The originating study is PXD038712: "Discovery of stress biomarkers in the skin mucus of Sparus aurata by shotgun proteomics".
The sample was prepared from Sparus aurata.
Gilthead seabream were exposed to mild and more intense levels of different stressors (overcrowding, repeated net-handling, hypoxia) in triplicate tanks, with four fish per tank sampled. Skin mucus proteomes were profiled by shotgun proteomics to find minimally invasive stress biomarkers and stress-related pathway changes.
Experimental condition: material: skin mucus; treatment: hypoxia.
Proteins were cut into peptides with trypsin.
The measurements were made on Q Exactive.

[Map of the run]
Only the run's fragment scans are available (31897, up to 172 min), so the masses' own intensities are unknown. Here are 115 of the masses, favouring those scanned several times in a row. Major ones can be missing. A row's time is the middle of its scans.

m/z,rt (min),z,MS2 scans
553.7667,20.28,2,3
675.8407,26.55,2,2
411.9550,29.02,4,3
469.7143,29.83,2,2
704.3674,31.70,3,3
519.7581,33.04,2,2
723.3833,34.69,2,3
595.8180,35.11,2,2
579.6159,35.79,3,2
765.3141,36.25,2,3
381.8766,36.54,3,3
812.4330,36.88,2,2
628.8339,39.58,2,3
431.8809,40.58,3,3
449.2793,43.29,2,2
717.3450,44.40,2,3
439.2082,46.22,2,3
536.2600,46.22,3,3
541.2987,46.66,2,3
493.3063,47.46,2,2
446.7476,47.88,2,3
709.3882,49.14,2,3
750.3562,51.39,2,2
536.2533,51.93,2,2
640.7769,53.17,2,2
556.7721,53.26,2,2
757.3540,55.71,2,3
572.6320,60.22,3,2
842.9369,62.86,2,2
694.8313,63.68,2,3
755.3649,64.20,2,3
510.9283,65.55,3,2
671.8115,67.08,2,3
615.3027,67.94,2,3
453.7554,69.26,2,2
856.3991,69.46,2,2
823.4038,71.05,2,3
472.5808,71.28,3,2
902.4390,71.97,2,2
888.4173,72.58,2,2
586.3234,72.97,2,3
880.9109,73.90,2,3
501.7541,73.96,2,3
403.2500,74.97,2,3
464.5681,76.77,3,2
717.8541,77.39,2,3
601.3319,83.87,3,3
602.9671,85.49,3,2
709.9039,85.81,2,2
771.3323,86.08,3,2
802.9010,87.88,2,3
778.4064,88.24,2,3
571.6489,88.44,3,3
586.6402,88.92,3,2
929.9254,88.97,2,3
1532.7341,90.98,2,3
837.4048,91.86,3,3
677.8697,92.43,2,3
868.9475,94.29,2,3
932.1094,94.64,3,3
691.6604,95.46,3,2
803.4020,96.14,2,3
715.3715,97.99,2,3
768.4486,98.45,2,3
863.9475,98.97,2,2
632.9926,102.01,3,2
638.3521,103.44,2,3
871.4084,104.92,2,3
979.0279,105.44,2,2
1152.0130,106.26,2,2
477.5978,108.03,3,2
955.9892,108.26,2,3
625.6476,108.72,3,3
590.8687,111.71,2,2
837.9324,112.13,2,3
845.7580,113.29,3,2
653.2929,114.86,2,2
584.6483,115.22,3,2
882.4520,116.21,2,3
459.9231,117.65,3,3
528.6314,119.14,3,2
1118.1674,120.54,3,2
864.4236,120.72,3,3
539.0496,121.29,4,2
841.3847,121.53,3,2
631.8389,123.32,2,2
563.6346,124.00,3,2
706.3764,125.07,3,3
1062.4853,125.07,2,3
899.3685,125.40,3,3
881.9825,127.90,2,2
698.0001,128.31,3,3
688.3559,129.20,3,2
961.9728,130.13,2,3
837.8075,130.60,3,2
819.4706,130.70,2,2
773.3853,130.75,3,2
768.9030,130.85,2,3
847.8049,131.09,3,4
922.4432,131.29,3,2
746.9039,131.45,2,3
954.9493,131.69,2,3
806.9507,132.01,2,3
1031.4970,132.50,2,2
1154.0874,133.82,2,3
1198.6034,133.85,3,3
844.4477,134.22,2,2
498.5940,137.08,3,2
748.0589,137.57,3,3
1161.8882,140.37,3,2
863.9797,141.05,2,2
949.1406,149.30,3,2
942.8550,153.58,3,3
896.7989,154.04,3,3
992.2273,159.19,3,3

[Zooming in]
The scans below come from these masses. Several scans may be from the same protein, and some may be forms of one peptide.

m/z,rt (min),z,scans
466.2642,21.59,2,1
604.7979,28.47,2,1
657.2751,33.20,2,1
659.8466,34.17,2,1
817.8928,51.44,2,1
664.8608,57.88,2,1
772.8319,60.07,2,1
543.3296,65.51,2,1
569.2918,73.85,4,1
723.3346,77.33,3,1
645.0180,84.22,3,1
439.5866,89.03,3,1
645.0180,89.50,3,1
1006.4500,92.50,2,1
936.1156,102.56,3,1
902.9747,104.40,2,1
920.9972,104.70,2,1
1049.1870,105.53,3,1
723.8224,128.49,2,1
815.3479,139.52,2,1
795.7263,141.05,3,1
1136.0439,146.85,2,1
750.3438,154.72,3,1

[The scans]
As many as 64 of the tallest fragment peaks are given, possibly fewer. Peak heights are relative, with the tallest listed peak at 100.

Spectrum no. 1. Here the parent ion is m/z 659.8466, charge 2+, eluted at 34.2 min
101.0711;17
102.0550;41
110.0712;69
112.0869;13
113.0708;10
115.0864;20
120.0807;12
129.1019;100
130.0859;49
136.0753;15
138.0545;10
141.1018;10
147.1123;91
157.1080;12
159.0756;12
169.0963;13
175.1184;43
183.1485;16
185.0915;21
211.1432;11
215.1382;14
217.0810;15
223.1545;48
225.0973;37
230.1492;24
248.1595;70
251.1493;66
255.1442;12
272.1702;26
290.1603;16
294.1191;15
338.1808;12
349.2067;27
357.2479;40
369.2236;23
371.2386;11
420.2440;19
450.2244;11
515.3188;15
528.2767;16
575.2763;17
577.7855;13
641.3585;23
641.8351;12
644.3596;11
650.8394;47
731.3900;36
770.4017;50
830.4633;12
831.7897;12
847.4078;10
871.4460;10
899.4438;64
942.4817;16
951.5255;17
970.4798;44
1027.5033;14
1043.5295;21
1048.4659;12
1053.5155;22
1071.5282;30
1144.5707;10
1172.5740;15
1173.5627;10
Peptide matches: {"RLEELEEATTK": 0.99}
Assigned peaks:
102.0550 → imm. E
112.0869 → imm. R-NH3
129.1019 → y1-H2O
130.0859 → y1-NH3
147.1123 → y1
230.1492 → y2-H2O
248.1595 → y2
349.2067 → y3
371.2386 → a3
420.2440 → y4
450.2244 → b7++
528.2767 → b4
577.7855 → b10-H2O++
641.3585 → b5
650.8394 → parent-H2O++
770.4017 → b6
871.4460 → a7
899.4438 → b7
942.4817 → a8
970.4798 → b8
1043.5295 → a9
1053.5155 → b9-H2O
1071.5282 → b9
1144.5707 → y10-H2O
1172.5740 → b10

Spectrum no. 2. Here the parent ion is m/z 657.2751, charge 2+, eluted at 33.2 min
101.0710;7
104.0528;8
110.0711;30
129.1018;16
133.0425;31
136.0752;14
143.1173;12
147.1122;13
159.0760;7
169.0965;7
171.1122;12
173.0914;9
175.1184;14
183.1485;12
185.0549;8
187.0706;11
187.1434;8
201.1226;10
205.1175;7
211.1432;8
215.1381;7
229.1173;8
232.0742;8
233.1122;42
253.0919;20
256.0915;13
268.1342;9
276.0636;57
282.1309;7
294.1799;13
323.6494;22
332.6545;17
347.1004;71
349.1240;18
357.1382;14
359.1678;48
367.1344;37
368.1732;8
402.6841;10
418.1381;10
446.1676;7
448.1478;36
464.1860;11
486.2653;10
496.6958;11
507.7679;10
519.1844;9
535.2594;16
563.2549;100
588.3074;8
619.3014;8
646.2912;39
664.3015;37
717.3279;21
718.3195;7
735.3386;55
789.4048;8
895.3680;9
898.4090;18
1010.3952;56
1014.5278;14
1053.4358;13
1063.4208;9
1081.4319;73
Peptide matches: {"HDNPVTAC(+57.02)DAVD": 0.99}
Assigned peaks:
110.0711 → imm. H
133.0425 → imm. C(cam)
143.1173 → internal-AV-CO
159.0760 → internal-DA-CO
171.1122 → internal-AV
173.0914 → internal-TA
187.0706 → internal-DA
201.1226 → internal-VT
232.0742 → internal-AC(+57.02)
233.1122 → y2
253.0919 → b2
276.0636 → internal-C(+57.02)D
323.6494 → b6-H2O++
332.6545 → b6++
347.1004 → internal-AC(+57.02)D
349.1240 → b3-H2O
359.1678 → b7-H2O++
367.1344 → b3
368.1732 → b7++
418.1381 → internal-AC(+57.02)DA
446.1676 → internal-C(+57.02)DAV
448.1478 → internal-TAC(+57.02)D
464.1860 → b4
496.6958 → b9-H2O++
535.2594 → a5
563.2549 → b5
646.2912 → b6-H2O
664.3015 → b6
717.3279 → b7-H2O
735.3386 → b7
895.3680 → b8
1010.3952 → b9
1053.4358 → a10
1063.4208 → b10-H2O
1081.4319 → b10

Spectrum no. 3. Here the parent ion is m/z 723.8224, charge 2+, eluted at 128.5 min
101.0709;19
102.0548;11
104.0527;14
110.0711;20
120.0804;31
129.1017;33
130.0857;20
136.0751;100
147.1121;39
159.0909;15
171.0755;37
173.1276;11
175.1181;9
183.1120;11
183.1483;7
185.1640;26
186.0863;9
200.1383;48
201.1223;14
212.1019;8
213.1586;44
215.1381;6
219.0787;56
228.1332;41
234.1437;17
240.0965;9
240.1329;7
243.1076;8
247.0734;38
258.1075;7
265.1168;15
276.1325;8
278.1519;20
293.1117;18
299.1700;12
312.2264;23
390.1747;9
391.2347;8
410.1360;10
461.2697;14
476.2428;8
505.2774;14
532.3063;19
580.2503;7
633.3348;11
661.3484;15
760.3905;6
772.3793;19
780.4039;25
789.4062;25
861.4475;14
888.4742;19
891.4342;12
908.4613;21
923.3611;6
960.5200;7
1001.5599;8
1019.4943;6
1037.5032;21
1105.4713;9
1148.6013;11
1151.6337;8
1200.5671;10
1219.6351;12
Peptide matches: {"DMYEQFQNIMK": 0.99}
Assigned peaks:
101.0709 → imm. Q
102.0548 → imm. E
104.0527 → imm. M
120.0804 → imm. F
129.1017 → y1-H2O
130.0857 → y1-NH3
136.0751 → imm. Y
147.1121 → y1
219.0787 → a2
247.0734 → b2
278.1519 → y2
390.1747 → internal-FQN
391.2347 → y3
410.1360 → b3
505.2774 → y4
633.3348 → y5
780.4039 → y6
891.4342 → y7-NH3
908.4613 → y7
1019.4943 → y8-H2O
1037.5032 → y8
1200.5671 → y9

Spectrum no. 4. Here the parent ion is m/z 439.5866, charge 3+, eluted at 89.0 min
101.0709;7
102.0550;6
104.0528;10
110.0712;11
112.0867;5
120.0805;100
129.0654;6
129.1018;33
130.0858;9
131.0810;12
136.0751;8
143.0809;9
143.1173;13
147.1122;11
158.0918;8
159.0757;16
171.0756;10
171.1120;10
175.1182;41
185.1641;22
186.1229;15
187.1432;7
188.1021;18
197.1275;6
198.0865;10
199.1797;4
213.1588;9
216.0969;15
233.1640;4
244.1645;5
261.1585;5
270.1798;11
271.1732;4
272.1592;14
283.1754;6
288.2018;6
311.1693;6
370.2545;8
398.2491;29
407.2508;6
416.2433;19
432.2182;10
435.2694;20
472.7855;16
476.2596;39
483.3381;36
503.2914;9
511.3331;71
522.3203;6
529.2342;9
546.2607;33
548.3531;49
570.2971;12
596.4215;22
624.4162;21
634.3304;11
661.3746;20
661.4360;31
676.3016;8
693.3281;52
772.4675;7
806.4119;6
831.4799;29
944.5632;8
Peptide matches: {"RGLALIFNQER": 0.99}
Assigned peaks:
101.0709 → imm. Q
102.0550 → imm. E
112.0867 → imm. R-NH3
120.0805 → imm. F
158.0918 → y1-NH3
175.1182 → y1
370.2545 → a4
398.2491 → b4
432.2182 → y3
483.3381 → a5
511.3331 → b5
529.2342 → y4-NH3
546.2607 → y4
596.4215 → a6
624.4162 → b6
676.3016 → y5-NH3
693.3281 → y5
806.4119 → y6

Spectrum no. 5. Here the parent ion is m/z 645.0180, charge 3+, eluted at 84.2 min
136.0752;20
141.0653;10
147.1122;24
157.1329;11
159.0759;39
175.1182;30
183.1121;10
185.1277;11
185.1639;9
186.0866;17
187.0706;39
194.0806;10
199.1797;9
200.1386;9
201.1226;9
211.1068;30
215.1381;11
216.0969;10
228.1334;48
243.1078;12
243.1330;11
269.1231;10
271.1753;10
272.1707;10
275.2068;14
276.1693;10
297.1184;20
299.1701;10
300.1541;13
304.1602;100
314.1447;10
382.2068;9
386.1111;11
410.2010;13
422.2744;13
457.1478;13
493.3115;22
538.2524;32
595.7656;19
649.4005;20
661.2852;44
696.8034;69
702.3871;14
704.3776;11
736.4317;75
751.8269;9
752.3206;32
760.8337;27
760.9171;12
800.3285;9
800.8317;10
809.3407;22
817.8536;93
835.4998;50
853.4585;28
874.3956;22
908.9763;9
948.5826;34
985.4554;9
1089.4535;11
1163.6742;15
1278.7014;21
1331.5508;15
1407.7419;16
Peptide matches: {"VQGGALEDSQLVSGVAFKK": 0.99}
Assigned peaks:
147.1122 → y1
186.0866 → internal-GGA
200.1386 → a2
211.1068 → b2-NH3
228.1334 → b2
243.1078 → internal-QGG
275.2068 → y2
299.1701 → internal-GGAL
314.1447 → internal-QGGA
422.2744 → y3
493.3115 → y4
649.4005 → y6
704.3776 → y13++
736.4317 → y7
760.9171 → y14++
835.4998 → y8
853.4585 → y17++
908.9763 → y18-NH3++
948.5826 → y9
985.4554 → b10
1163.6742 → y11
1278.7014 → y12
1407.7419 → y13

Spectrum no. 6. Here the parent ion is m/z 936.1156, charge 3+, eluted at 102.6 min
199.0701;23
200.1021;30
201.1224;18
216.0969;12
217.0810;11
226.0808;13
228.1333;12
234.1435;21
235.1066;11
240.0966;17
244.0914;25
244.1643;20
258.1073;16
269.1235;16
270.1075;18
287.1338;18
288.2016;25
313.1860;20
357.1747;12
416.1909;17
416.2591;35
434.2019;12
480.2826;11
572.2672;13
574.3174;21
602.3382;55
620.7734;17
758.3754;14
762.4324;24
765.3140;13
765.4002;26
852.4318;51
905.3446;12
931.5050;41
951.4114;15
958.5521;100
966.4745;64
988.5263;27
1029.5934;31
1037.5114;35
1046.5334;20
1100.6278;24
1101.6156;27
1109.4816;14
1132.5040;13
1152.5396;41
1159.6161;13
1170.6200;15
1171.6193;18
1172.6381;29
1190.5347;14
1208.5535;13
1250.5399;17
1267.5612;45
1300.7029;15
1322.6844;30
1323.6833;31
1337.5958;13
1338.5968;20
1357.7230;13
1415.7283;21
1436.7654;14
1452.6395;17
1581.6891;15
Peptide matches: {"DTASASDQESTEQVQEAAPVSVASALSK": 0.90}
Assigned peaks:
199.0701 → b2-H2O
201.1224 → y4-NH3++
217.0810 → b2
234.1435 → y2
270.1075 → b3-H2O
357.1747 → internal-EQV
762.4324 → y8
905.3446 → b9
958.5521 → y10
1029.5934 → y11
1100.6278 → y12
1357.7230 → y14
Probably mixed in: ISQQDQALTEALALNEK, 2+, precursor 936.49. Ions: b5 572.2672, y5 574.3174, y9 988.5263, y10 1101.6156, y12 1300.7029, y13 1415.7283

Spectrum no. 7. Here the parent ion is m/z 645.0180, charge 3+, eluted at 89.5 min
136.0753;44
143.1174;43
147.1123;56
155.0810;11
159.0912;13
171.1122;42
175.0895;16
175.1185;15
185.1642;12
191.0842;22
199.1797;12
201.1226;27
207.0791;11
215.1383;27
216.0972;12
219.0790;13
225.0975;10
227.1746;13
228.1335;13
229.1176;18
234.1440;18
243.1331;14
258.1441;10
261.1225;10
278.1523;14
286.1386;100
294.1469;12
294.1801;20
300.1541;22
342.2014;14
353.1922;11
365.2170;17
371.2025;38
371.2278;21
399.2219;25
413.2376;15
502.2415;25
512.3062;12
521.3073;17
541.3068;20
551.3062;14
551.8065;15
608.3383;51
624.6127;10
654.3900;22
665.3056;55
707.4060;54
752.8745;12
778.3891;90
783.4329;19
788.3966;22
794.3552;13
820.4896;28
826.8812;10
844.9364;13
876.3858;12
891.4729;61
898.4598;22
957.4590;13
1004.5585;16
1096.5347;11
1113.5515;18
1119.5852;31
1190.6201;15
Peptide matches: {"KVQGGALEDSQLVSGVAFK": 0.99}
Assigned peaks:
147.1123 → y1
228.1335 → internal-GVA
294.1801 → y2
365.2170 → y3
521.3073 → y5
541.3068 → b6
608.3383 → y6
654.3900 → b7
707.4060 → y7
783.4329 → b8
820.4896 → y8
898.4598 → b9
1113.5515 → b11

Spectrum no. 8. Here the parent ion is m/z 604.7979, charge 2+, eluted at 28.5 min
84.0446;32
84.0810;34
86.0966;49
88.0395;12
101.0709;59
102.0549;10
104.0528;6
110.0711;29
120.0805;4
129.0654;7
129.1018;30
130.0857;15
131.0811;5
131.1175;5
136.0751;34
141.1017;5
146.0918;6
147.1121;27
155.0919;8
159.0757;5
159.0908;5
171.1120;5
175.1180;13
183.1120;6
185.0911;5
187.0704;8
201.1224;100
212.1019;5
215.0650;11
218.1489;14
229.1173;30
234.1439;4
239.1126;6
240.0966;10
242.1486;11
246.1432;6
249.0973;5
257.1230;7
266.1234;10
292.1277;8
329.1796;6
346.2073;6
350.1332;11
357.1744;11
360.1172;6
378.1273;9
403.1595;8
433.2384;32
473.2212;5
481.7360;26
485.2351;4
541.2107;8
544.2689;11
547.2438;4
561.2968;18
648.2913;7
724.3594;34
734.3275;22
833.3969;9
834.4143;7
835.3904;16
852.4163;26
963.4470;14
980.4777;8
Peptide matches: {"DLQQYQSQAK": 0.99}
Assigned peaks:
84.0446 → imm. Q-NH3
84.0810 → imm. K-NH3
86.0966 → imm. L/I
88.0395 → a1
101.0709 → imm. Q
129.1018 → y1-H2O
130.0857 → y1-NH3
136.0751 → imm. Y
147.1121 → y1
201.1224 → a2
218.1489 → y2
229.1173 → b2
242.1486 → internal-LQ
257.1230 → internal-QQ
292.1277 → internal-QY
329.1796 → a3
346.2073 → y3
357.1744 → b3
433.2384 → y4
481.7360 → y8-H2O++
485.2351 → b4
544.2689 → y5-NH3
561.2968 → y5
648.2913 → b5
724.3594 → y6
834.4143 → y7-H2O
835.3904 → y7-NH3
852.4163 → y7
963.4470 → y8-NH3
980.4777 → y8

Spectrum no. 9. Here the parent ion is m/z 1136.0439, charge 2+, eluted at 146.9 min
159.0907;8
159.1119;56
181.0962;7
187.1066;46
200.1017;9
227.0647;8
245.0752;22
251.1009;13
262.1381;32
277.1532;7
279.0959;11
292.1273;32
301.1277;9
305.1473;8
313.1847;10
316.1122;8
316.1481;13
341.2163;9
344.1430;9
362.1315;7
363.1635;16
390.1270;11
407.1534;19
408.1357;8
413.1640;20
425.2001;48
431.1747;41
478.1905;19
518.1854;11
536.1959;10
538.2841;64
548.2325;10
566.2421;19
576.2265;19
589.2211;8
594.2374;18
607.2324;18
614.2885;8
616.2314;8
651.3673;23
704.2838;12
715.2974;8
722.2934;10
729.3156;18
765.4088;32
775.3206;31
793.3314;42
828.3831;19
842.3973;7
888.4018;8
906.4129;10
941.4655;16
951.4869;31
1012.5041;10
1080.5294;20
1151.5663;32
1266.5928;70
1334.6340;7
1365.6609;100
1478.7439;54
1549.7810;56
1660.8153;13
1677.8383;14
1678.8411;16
Peptide matches: {"SVEDYQAIVDAEWNILYDK": 0.99}
Assigned peaks:
159.0907 → imm. W
159.1119 → a2
187.1066 → b2
200.1017 → internal-QA
227.0647 → internal-ED-H2O
245.0752 → internal-ED
251.1009 → internal-DY-CO
262.1381 → y2
277.1532 → internal-LY
279.0959 → internal-DY
292.1273 → internal-YQ
301.1277 → internal-WN
313.1847 → internal-QAI
316.1122 → internal-DAE
316.1481 → b3
341.2163 → internal-NIL
344.1430 → internal-VED
363.1635 → internal-YQA
390.1270 → internal-EDY-H2O
407.1534 → internal-DYQ
408.1357 → internal-EDY
413.1640 → b4-H2O
425.2001 → y3
431.1747 → b4
478.1905 → internal-DYQA
536.1959 → internal-EDYQ
538.2841 → y4
566.2421 → a5
576.2265 → b5-H2O
594.2374 → b5
651.3673 → y5
704.2838 → b6-H2O
722.2934 → b6
765.4088 → y6
775.3206 → b7-H2O
793.3314 → b7
888.4018 → b8-H2O
906.4129 → b8
951.4869 → y7
1080.5294 → y8
1151.5663 → y9
1266.5928 → y10
1365.6609 → y11
1478.7439 → y12
1549.7810 → y13
1660.8153 → y14-NH3
1677.8383 → y14
1678.8411 → y14 M+1

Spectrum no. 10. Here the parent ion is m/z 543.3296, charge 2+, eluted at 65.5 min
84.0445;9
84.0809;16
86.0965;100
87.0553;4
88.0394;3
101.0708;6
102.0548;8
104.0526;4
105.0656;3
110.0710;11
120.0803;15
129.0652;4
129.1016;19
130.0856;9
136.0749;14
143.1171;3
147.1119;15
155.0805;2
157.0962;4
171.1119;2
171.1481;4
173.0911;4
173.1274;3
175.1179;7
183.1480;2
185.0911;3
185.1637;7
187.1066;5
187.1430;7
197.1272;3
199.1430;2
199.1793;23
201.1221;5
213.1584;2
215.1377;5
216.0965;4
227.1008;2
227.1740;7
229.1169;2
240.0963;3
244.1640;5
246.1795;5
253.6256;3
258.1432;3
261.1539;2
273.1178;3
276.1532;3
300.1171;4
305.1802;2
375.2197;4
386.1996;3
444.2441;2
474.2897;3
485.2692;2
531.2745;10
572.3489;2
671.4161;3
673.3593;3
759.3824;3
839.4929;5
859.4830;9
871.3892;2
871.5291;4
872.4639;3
Peptide matches: {"LLSNALVVEK": 0.99}
Assigned peaks:
84.0445 → imm. E-H2O
84.0809 → imm. K-NH3
86.0965 → imm. L/I
87.0553 → imm. N
102.0548 → imm. E
129.1016 → y1-H2O
130.0856 → y1-NH3
147.1119 → y1
199.1793 → a2
227.1740 → b2
258.1432 → y2-H2O
273.1178 → internal-SNA
276.1532 → y2
375.2197 → y3
386.1996 → internal-LSNA
474.2897 → y4
859.4830 → y8

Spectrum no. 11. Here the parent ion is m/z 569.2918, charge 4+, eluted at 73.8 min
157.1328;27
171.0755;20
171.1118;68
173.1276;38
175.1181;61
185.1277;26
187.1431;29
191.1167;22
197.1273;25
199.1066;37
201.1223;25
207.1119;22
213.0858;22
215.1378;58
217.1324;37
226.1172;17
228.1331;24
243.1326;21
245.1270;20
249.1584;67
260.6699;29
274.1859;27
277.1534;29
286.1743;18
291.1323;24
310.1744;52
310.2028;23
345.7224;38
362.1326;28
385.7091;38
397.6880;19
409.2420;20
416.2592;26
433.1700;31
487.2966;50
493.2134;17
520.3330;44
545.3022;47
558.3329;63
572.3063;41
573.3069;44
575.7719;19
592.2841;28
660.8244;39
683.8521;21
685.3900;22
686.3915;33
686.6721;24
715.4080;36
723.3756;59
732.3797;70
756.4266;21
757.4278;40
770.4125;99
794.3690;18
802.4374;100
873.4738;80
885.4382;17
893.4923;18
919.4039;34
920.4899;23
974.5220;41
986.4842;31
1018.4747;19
Peptide matches: {"TPFAEGAHPGPTHTASGIEIQR": 0.90}
Assigned peaks:
171.1118 → a2
175.1181 → y1
199.1066 → b2
416.2592 → y3
545.3022 → y4
683.8521 → y13++
715.4080 → y6
723.3756 → y14-H2O++
732.3797 → y14++
802.4374 → y7
873.4738 → y8
974.5220 → y9
986.4842 → b20++

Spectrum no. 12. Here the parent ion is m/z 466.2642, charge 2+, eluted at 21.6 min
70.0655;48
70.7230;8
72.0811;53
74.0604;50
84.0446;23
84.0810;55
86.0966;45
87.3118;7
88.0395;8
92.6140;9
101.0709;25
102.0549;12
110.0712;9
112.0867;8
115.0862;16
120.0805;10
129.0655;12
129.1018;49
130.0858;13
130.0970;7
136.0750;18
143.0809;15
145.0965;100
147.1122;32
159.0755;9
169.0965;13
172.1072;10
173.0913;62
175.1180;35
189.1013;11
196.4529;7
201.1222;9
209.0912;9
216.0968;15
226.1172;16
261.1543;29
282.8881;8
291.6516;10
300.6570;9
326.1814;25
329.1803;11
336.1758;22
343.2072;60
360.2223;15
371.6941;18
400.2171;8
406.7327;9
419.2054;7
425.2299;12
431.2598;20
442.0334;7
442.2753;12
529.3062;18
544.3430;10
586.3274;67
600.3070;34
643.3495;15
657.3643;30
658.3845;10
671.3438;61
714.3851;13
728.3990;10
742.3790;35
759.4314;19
Peptide matches: {"TATNLAVNK": 0.99}
Assigned peaks:
72.0811 → imm. V
74.0604 → a1
84.0810 → imm. K-NH3
86.0966 → imm. L/I
129.1018 → y1-H2O
130.0858 → y1-NH3
145.0965 → a2
147.1122 → y1
173.0913 → b2
261.1543 → y2
329.1803 → internal-TNL
360.2223 → y3
400.2171 → internal-ATNL
406.7327 → y8-H2O++
431.2598 → y4
544.3430 → y5
658.3845 → y6
759.4314 → y7

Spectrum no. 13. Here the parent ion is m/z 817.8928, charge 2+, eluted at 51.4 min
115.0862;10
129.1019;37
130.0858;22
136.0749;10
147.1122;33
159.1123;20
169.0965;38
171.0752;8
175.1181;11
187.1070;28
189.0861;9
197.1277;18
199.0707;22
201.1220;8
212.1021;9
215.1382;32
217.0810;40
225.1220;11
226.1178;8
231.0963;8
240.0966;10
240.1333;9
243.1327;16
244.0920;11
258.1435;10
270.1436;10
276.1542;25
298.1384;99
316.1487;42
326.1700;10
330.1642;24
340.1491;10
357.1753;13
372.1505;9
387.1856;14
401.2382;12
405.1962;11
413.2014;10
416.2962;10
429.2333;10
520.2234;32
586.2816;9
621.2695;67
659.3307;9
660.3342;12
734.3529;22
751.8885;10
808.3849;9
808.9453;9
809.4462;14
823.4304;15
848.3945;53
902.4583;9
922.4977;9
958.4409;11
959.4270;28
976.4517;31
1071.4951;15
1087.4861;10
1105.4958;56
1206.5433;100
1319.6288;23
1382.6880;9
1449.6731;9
Peptide matches: {"VSELTEQNITDEEK": 0.99}
Assigned peaks:
129.1019 → y1-H2O
130.0858 → y1-NH3
147.1122 → y1
159.1123 → a2
169.0965 → b2-H2O
187.1070 → b2
189.0861 → internal-SE-CO
197.1277 → internal-LT-H2O
199.0707 → internal-SE-H2O
215.1382 → internal-LT
217.0810 → internal-SE
225.1220 → internal-EL-H2O
231.0963 → internal-TE
243.1327 → internal-EL
258.1435 → y2-H2O
276.1542 → y2
298.1384 → b3-H2O
316.1487 → b3
330.1642 → internal-SEL
372.1505 → internal-EQN
387.1856 → y3-H2O
401.2382 → a4
405.1962 → y3
429.2333 → b4
520.2234 → y4
621.2695 → y5
734.3529 → y6
848.3945 → y7
958.4409 → y8-H2O
959.4270 → y8-NH3
976.4517 → y8
1087.4861 → y9-H2O
1105.4958 → y9
1206.5433 → y10
1319.6288 → y11

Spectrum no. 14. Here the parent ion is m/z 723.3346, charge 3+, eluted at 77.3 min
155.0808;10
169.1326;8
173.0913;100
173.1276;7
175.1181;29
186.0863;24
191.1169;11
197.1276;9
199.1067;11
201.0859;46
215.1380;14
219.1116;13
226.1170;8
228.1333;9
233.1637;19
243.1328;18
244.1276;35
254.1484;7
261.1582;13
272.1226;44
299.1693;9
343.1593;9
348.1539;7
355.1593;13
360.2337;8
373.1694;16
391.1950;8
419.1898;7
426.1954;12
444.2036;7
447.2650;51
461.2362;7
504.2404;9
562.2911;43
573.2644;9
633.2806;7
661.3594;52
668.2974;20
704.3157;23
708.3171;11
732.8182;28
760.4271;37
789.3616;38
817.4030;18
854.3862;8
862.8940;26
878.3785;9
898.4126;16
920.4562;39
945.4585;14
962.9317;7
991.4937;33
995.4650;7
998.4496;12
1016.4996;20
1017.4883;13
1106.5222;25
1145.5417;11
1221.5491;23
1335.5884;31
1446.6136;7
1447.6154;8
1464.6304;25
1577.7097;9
Peptide matches: {"TAAEAFLENDDAC(+57.02)VVDSGKR": 0.99}
Assigned peaks:
155.0808 → b2-H2O
173.0913 → b2
175.1181 → y1
191.1169 → internal-AF-CO
201.0859 → internal-AE
215.1380 → internal-LE-CO
219.1116 → internal-AF
226.1170 → b3-H2O
233.1637 → internal-FL-CO
243.1328 → internal-LE
244.1276 → b3
261.1582 → internal-FL
272.1226 → internal-AAE
343.1593 → internal-AAEA
348.1539 → internal-EAF
355.1593 → b4-H2O
360.2337 → y3
373.1694 → b4
419.1898 → internal-AEAF
426.1954 → b5-H2O
444.2036 → b5
447.2650 → y4
461.2362 → internal-EAFL
504.2404 → internal-FLEN
562.2911 → y5
573.2644 → b6-H2O
661.3594 → y6
668.2974 → y12++
732.8182 → y13++
760.4271 → y7
789.3616 → y14++
854.3862 → y15-NH3++
862.8940 → y15++
898.4126 → y16++
920.4562 → y8
962.9317 → y17++
991.4937 → y9
998.4496 → y18++
1106.5222 → y10
1221.5491 → y11
1335.5884 → y12
1446.6136 → y13-H2O
1447.6154 → y13-NH3
1464.6304 → y13
1577.7097 → y14

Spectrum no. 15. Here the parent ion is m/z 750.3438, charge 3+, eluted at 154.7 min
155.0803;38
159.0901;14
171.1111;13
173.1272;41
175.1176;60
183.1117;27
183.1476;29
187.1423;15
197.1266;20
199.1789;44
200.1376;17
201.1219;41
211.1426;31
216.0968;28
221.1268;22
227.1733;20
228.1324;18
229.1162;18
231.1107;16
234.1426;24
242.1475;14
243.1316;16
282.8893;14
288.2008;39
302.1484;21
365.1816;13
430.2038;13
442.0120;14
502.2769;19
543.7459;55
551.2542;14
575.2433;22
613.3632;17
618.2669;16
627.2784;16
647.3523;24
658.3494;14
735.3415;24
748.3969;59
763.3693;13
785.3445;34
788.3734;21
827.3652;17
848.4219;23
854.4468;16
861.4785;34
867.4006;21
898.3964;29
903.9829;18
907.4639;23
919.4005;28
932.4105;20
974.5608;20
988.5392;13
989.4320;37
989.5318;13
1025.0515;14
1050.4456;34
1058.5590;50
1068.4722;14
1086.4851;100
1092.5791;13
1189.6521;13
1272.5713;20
Peptide matches: {"MGPFGQIMGMIPGFGTDFMSK": 0.99}
Assigned peaks:
234.1426 → y2
302.1484 → internal-GPF
365.1816 → y3
430.2038 → internal-PFGQ
543.7459 → y10++
575.2433 → internal-PGFGTD
618.2669 → b6
627.2784 → y5
785.3445 → y7
919.4005 → b9
932.4105 → y8
989.4320 → y9
1050.4456 → b10
1068.4722 → y10-H2O
1086.4851 → y10

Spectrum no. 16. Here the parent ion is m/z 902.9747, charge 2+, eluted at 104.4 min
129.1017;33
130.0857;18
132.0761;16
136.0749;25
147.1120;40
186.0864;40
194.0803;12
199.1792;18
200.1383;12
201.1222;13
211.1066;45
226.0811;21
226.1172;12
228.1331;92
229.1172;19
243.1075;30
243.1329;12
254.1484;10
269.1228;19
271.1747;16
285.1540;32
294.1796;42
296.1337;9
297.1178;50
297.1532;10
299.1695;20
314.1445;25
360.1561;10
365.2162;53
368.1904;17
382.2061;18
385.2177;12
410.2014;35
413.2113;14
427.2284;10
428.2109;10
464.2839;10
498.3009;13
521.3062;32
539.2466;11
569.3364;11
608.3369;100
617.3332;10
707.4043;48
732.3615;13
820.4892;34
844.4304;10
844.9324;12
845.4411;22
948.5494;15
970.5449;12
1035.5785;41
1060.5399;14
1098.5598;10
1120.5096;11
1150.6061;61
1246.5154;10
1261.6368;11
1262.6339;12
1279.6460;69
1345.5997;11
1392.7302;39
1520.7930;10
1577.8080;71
Relative to scan 5, the neutral mass is about 128.10 Da lighter. The peaks in common include that scan's b2 and y1. Shifted by that mass: that scan's y3 to 294.1796 (y2 here), y4 to 365.2162 (y3 here), y6 to 521.3062 (y5 here), y7 to 608.3369 (y6 here), y8 to 707.4043 (y7 here).
Peptide matches: {"VQGGALEDSQLVSGVAFK": 0.99}
Assigned peaks:
129.1017 → y1-H2O
130.0857 → y1-NH3
147.1120 → y1
186.0864 → internal-QG
200.1383 → a2
211.1066 → b2-NH3
228.1331 → b2
243.1075 → internal-QGG
243.1329 → internal-LE
285.1540 → b3
294.1796 → y2
299.1695 → internal-GGAL
314.1445 → internal-QGGA
365.2162 → y3
385.2177 → a5
413.2113 → b5
464.2839 → y4
521.3062 → y5
608.3369 → y6
707.4043 → y7
820.4892 → y8
844.4304 → y17-H2O++
844.9324 → y17-H2O++ M+1
845.4411 → y17-H2O++ M+2
948.5494 → y9
1035.5785 → y10
1150.6061 → y11
1261.6368 → y12-H2O
1262.6339 → y12-H2O M+1
1279.6460 → y12
1392.7302 → y13
1520.7930 → y15
1577.8080 → y16

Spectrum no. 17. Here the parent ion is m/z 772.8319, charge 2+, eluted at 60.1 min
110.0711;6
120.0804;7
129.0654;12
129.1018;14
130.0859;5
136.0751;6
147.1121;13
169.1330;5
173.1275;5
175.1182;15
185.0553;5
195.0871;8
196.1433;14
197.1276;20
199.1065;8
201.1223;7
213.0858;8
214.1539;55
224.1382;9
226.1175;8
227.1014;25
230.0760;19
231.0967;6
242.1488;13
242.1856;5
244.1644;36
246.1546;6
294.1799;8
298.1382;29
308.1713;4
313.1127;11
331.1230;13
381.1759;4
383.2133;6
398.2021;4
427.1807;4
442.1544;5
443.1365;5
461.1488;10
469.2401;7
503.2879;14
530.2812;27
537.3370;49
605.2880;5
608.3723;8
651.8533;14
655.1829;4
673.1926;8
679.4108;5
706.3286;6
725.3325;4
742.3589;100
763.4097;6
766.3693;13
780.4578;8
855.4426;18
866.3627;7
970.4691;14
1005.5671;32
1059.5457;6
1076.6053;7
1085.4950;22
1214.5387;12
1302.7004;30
Peptide matches: {"DNTEDDIPDFHAR": 0.99}
Assigned peaks:
110.0711 → imm. H
120.0804 → imm. F
175.1182 → y1
230.0760 → b2
246.1546 → y2
313.1127 → b3-H2O
331.1230 → b3
383.2133 → y3
442.1544 → b4-H2O
443.1365 → b4-NH3
461.1488 → internal-TEDD
530.2812 → y4
673.1926 → b6-NH3
725.3325 → y6-NH3
742.3589 → y6
855.4426 → y7
970.4691 → y8
1085.4950 → y9
1214.5387 → y10
Probably mixed in: QIPEAPQTAAPPVPK, 2+, precursor 772.43. Ions: y1 147.1121, b2 242.1488, y2 244.1644, y5 537.3370, y6 608.3723, y7 679.4108, y8 780.4578, y10 1005.5671, y11 1076.6053, y13 1302.7004

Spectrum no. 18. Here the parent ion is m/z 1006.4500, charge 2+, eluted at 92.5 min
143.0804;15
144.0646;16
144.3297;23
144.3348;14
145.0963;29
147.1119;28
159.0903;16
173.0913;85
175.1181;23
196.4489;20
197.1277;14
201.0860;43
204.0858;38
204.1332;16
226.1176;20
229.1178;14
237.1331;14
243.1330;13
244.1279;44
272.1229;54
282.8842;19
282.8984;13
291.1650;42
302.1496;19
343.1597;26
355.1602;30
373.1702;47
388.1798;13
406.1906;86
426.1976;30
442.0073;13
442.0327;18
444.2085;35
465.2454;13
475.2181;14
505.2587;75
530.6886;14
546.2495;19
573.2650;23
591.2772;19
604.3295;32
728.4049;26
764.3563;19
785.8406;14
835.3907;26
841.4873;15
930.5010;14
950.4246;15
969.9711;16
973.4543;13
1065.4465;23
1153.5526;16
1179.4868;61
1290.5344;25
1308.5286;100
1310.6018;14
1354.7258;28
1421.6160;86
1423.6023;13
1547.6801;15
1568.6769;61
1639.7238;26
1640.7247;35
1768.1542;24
Compared with scan 14, this peptide measures about 156.10 Da lighter. Recurring here: that scan's b2, b3, b4 and b5. Shifted by that mass: that scan's y3 to 204.1332 (y2 here), y4 to 291.1650 (y3 here), y5 to 406.1906 (y4 here), y6 to 505.2587 (y5 here), y7 to 604.3295 (y6 here).
Peptide matches: {"TAAEAFLENDDAC(+57.02)VVDSGK": 0.99}
Assigned peaks:
143.0804 → internal-AA
145.0963 → a2
147.1119 → y1
173.0913 → b2
201.0860 → internal-AE
204.1332 → y2
226.1176 → b3-H2O
243.1330 → internal-LE
244.1279 → b3
272.1229 → internal-AAE
291.1650 → y3
343.1597 → internal-AAEA
355.1602 → b4-H2O
373.1702 → b4
388.1798 → y4-H2O
406.1906 → y4
426.1976 → b5-H2O
444.2085 → b5
505.2587 → y5
573.2650 → b6-H2O
591.2772 → b6
604.3295 → y6
764.3563 → y7
835.3907 → y8
950.4246 → y9
1065.4465 → y10
1179.4868 → y11
1308.5286 → y12
1421.6160 → y13
1568.6769 → y14
1639.7238 → y15
1640.7247 → y15 M+1

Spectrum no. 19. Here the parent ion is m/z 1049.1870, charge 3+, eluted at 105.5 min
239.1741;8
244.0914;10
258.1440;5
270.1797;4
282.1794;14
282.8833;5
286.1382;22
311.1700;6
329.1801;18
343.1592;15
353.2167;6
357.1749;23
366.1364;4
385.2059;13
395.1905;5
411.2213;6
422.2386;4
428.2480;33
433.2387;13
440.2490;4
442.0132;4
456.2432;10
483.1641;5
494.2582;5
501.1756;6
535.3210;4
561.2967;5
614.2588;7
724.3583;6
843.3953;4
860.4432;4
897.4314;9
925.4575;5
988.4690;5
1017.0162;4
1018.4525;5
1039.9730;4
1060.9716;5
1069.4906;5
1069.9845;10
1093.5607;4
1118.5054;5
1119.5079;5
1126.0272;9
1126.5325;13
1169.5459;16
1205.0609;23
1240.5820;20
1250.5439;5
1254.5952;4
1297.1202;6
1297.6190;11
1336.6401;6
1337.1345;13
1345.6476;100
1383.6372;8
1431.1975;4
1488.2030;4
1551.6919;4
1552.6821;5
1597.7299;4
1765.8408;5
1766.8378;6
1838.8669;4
Compared with scan 8, this peptide measures about 1936.96 Da heavier. Shared peaks include scan 8's y4, y5 and y6.
Peptide matches: {"VADGLPLAASIQEDEQSGRDLQQYQSQAK": 0.99}
Assigned peaks:
244.0914 → internal-ADG
258.1440 → a3
282.1794 → internal-PLA
286.1382 → b3
329.1801 → y3-NH3
343.1592 → b4
353.2167 → internal-PLAA
357.1749 → internal-DLQ
428.2480 → a5
433.2387 → y4
440.2490 → internal-PLAAS
456.2432 → b5
561.2967 → y5
724.3583 → y6
1060.9716 → y18-NH3++
1069.4906 → y18++
1069.9845 → y18++ M+1
1093.5607 → y9
1126.0272 → y19++
1126.5325 → y19++ M+1
1169.5459 → y20++
1205.0609 → y21++
1240.5820 → y22++
1297.1202 → y23++
1297.6190 → y23++ M+1
1336.6401 → y24-H2O++
1337.1345 → y24-NH3++
1345.6476 → y24++
1488.2030 → y27++
1765.8408 → y15
1766.8378 → y15 M+1

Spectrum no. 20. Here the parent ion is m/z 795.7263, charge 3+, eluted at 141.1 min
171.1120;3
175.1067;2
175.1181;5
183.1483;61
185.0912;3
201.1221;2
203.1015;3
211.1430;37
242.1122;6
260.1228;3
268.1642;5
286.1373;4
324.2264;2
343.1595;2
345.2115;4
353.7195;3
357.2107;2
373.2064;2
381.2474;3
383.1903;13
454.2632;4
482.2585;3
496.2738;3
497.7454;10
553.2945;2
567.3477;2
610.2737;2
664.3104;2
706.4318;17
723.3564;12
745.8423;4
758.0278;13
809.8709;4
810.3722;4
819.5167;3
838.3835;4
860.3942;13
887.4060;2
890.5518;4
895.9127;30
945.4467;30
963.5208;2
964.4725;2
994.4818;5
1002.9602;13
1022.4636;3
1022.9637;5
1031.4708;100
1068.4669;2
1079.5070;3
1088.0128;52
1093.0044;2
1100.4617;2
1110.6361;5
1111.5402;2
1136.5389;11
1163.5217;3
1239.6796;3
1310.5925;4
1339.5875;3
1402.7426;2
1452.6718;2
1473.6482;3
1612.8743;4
Peptide matches: {"LPIGDVATQYFADRDLFC(+57.02)AGR": 0.99}
Assigned peaks:
171.1120 → internal-IG
175.1181 → y1
183.1483 → a2
211.1430 → b2
268.1642 → internal-PIG
286.1373 → internal-IGD
324.2264 → b3
343.1595 → internal-GDVA
381.2474 → b4
383.1903 → internal-PIGD
482.2585 → internal-PIGDV
496.2738 → b5
497.7454 → y8++
553.2945 → internal-PIGDVA
610.2737 → y5
664.3104 → y11++
723.3564 → y6
745.8423 → y12++
758.0278 → y20+++
809.8709 → y13++
810.3722 → y13++ M+1
838.3835 → y7
860.3942 → y14++
887.4060 → y15-NH3++
895.9127 → y15++
945.4467 → y16++
994.4818 → y8
1002.9602 → y17++
1022.4636 → y18-H2O++
1022.9637 → y18-NH3++
1031.4708 → y18++
1079.5070 → y19-NH3++
1088.0128 → y19++
1136.5389 → y20++
1163.5217 → y10-NH3
1310.5925 → y11-NH3
1473.6482 → y12-NH3

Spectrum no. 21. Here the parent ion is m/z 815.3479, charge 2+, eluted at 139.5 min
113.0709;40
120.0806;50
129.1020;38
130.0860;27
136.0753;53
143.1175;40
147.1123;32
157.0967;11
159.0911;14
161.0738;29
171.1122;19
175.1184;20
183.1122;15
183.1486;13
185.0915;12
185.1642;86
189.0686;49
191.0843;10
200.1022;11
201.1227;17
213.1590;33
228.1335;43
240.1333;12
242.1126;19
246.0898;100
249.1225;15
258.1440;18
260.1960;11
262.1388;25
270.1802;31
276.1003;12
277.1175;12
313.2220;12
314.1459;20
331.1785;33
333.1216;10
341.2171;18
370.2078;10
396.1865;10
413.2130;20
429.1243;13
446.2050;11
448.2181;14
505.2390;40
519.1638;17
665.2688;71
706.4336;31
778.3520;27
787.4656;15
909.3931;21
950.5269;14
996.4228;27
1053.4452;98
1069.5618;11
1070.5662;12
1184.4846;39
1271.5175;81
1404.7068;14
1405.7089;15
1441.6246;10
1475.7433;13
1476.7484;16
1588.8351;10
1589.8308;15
Peptide matches: {"GMGLSMGSMIC(+57.02)GWDK": 0.99}
Assigned peaks:
129.1020 → y1-H2O
130.0860 → y1-NH3
143.1175 → internal-GL-CO
147.1123 → y1
159.0911 → imm. W
161.0738 → a2
171.1122 → internal-GL
183.1122 → internal-LS-H2O
189.0686 → b2
201.1227 → internal-LS
240.1333 → internal-GLS-H2O
246.0898 → b3
258.1440 → internal-GLS
262.1388 → y2
276.1003 → internal-SMG
446.2050 → b5
448.2181 → y3
505.2390 → y4
519.1638 → internal-C(+57.02)GWD
665.2688 → y5
778.3520 → y6
909.3931 → y7
996.4228 → y8
1053.4452 → y9
1184.4846 → y10
1271.5175 → y11
1441.6246 → y13
Probably mixed in: LVGAVNAQVLASTFSQESHQLIK, 3+, precursor 814.11. Ions: b2 213.1590, y2 260.1960, b3 270.1802, b4 341.2171, y9 1069.5618, y12 1404.7068, y13 1475.7433, y14 1588.8351

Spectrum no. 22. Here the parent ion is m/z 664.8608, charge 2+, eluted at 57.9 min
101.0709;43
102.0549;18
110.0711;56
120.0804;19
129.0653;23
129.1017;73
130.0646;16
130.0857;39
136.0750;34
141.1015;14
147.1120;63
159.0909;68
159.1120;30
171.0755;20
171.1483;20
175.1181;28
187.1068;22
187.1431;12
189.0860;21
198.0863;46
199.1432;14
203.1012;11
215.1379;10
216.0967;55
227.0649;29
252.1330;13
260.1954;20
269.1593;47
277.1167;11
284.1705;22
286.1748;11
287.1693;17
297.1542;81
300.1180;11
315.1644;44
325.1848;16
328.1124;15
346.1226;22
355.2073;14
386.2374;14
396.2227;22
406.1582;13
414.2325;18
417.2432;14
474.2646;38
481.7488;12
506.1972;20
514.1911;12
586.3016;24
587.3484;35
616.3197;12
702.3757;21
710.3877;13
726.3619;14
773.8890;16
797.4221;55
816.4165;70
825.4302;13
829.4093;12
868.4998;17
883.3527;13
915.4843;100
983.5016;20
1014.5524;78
Peptide matches: {"GASVVVNDLGGNVK": 0.99}
Assigned peaks:
101.0709 → a2
129.0653 → b2
129.1017 → y1-H2O
130.0857 → y1-NH3
147.1120 → y1
159.1120 → internal-SV-CO
171.1483 → internal-VV-CO
187.1068 → internal-SV
198.0863 → b3-H2O
199.1432 → internal-VV
216.0967 → b3
286.1748 → internal-SVV
287.1693 → a4
297.1542 → b4-H2O
315.1644 → b4
386.2374 → a5
396.2227 → b5-H2O
414.2325 → b5
417.2432 → y4
474.2646 → y5
587.3484 → y6
702.3757 → y7
816.4165 → y8
915.4843 → y9
1014.5524 → y10

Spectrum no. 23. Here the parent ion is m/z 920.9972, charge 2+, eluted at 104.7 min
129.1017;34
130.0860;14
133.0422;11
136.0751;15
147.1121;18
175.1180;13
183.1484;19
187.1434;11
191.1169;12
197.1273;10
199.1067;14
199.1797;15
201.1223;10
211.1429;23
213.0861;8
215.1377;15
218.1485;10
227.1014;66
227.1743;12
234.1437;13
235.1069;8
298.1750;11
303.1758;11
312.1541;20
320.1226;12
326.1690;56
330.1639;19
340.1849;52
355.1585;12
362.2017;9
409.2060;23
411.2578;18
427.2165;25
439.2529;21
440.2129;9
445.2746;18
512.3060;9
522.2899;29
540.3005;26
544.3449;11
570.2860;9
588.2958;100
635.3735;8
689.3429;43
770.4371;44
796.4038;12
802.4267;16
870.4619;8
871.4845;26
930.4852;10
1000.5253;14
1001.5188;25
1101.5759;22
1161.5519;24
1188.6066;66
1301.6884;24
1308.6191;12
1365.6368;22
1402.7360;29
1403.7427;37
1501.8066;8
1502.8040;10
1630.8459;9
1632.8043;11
Peptide matches: {"LPEVTISTETPEVNLAK": 0.99}
Assigned peaks:
129.1017 → y1-H2O
130.0860 → y1-NH3
147.1121 → y1
183.1484 → a2
201.1223 → y2-NH3
211.1429 → b2
218.1485 → y2
326.1690 → internal-PEV
340.1849 → b3
411.2578 → a4
427.2165 → internal-PEVT
439.2529 → b4
440.2129 → internal-PEVN
445.2746 → y4
512.3060 → a5
522.2899 → b5-H2O
540.3005 → b5
544.3449 → y5
635.3735 → b6-H2O
770.4371 → y7
871.4845 → y8
1000.5253 → y9
1101.5759 → y10
1188.6066 → y11
1301.6884 → y12
1402.7360 → y13
1403.7427 → y13 M+1
1501.8066 → y14
1502.8040 → y14 M+1
1630.8459 → y15
Probably mixed in: LTDFGFC(+57.02)AQITPEQSK, 2+, precursor 921.44. Ions: b2 215.1377, y2 234.1437, b3 330.1639, y3 362.2017, y5 588.2958, y6 689.3429, y7 802.4267, y8 930.4852, y9 1001.5188, y10 1161.5519, y11 1308.6191, y12 1365.6368

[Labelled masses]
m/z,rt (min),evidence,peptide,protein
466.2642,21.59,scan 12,TATNLAVNK,CCT7
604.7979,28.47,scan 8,DLQQYQSQAK,SEC22B
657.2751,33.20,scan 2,HDNPVTAC(+57.02)DAVD,CASP6
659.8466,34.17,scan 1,RLEELEEATTK,LUZP1
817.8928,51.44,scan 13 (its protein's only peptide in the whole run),VSELTEQNITDEEK,CLEC16A (rests on one peptide)
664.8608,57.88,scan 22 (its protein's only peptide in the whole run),GASVVVNDLGGNVK,HSD17B4 (rests on one peptide)
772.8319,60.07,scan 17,DNTEDDIPDFHAR,fga
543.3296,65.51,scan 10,LLSNALVVEK,Signal transducer and activator of transcription (A0A671V324)
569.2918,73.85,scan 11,TPFAEGAHPGPTHTASGIEIQR,LUZP1
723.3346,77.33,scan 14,TAAEAFLENDDAC(+57.02)VVDSGKR,Zgc:152951 (A0A671XD13)
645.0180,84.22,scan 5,VQGGALEDSQLVSGVAFKK,CCT7
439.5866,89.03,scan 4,RGLALIFNQER,CASP6
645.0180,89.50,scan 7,KVQGGALEDSQLVSGVAFK,CCT7
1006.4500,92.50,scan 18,TAAEAFLENDDAC(+57.02)VVDSGK,Zgc:152951 (A0A671XD13)
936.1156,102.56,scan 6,DTASASDQESTEQVQEAAPVSVASALSK,LUZP1
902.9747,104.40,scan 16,VQGGALEDSQLVSGVAFK,CCT7
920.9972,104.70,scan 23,LPEVTISTETPEVNLAK,EXOSC8
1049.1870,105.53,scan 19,VADGLPLAASIQEDEQSGRDLQQYQSQAK,a variant or close relative of SEC22B
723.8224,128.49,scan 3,DMYEQFQNIMK,SRP54
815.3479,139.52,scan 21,GMGLSMGSMIC(+57.02)GWDK,PSMB8
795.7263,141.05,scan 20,LPIGDVATQYFADRDLFC(+57.02)AGR,CCT7
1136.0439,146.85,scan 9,SVEDYQAIVDAEWNILYDK,CCT7
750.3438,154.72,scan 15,MGPFGQIMGMIPGFGTDFMSK,SRP54

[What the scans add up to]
- Scans 1, 6 and 11: 3 peptides of Leucine zipper protein 1 (LUZP1, A0A671VAZ9). These scans cover residues 22-32, 578-605 and 694-715 of its 1145 residues.
- Scans 2 and 4: 2 peptides of Caspase-6 (CASP6, A0A671WSW7). These scans cover residues 68-78 and 192-203 of its 313 residues.
- Scans 3 and 15: 2 peptides of Signal recognition particle 54 kDa protein (SRP54, A0A671YK47). These scans cover residues 331-362 of its 595 residues.
- Scans 5, 7, 9, 12, 16 and 20: 6 peptides of T-complex protein 1 subunit eta (CCT7, A0A671TU70). These scans cover residues 147-155, 219-238, 279-297 and 313-333 of its 574 residues.
- Scans 8 and 19: 2 peptides of SEC22 homolog B, vesicle trafficking protein b (SEC22B, A0A671X4S9) or of its close relatives.
- Scans 14 and 18: 2 peptides of Zgc:152951 (zgc:152951, A0A671XD13). These scans cover residues 410-429 of its 492 residues.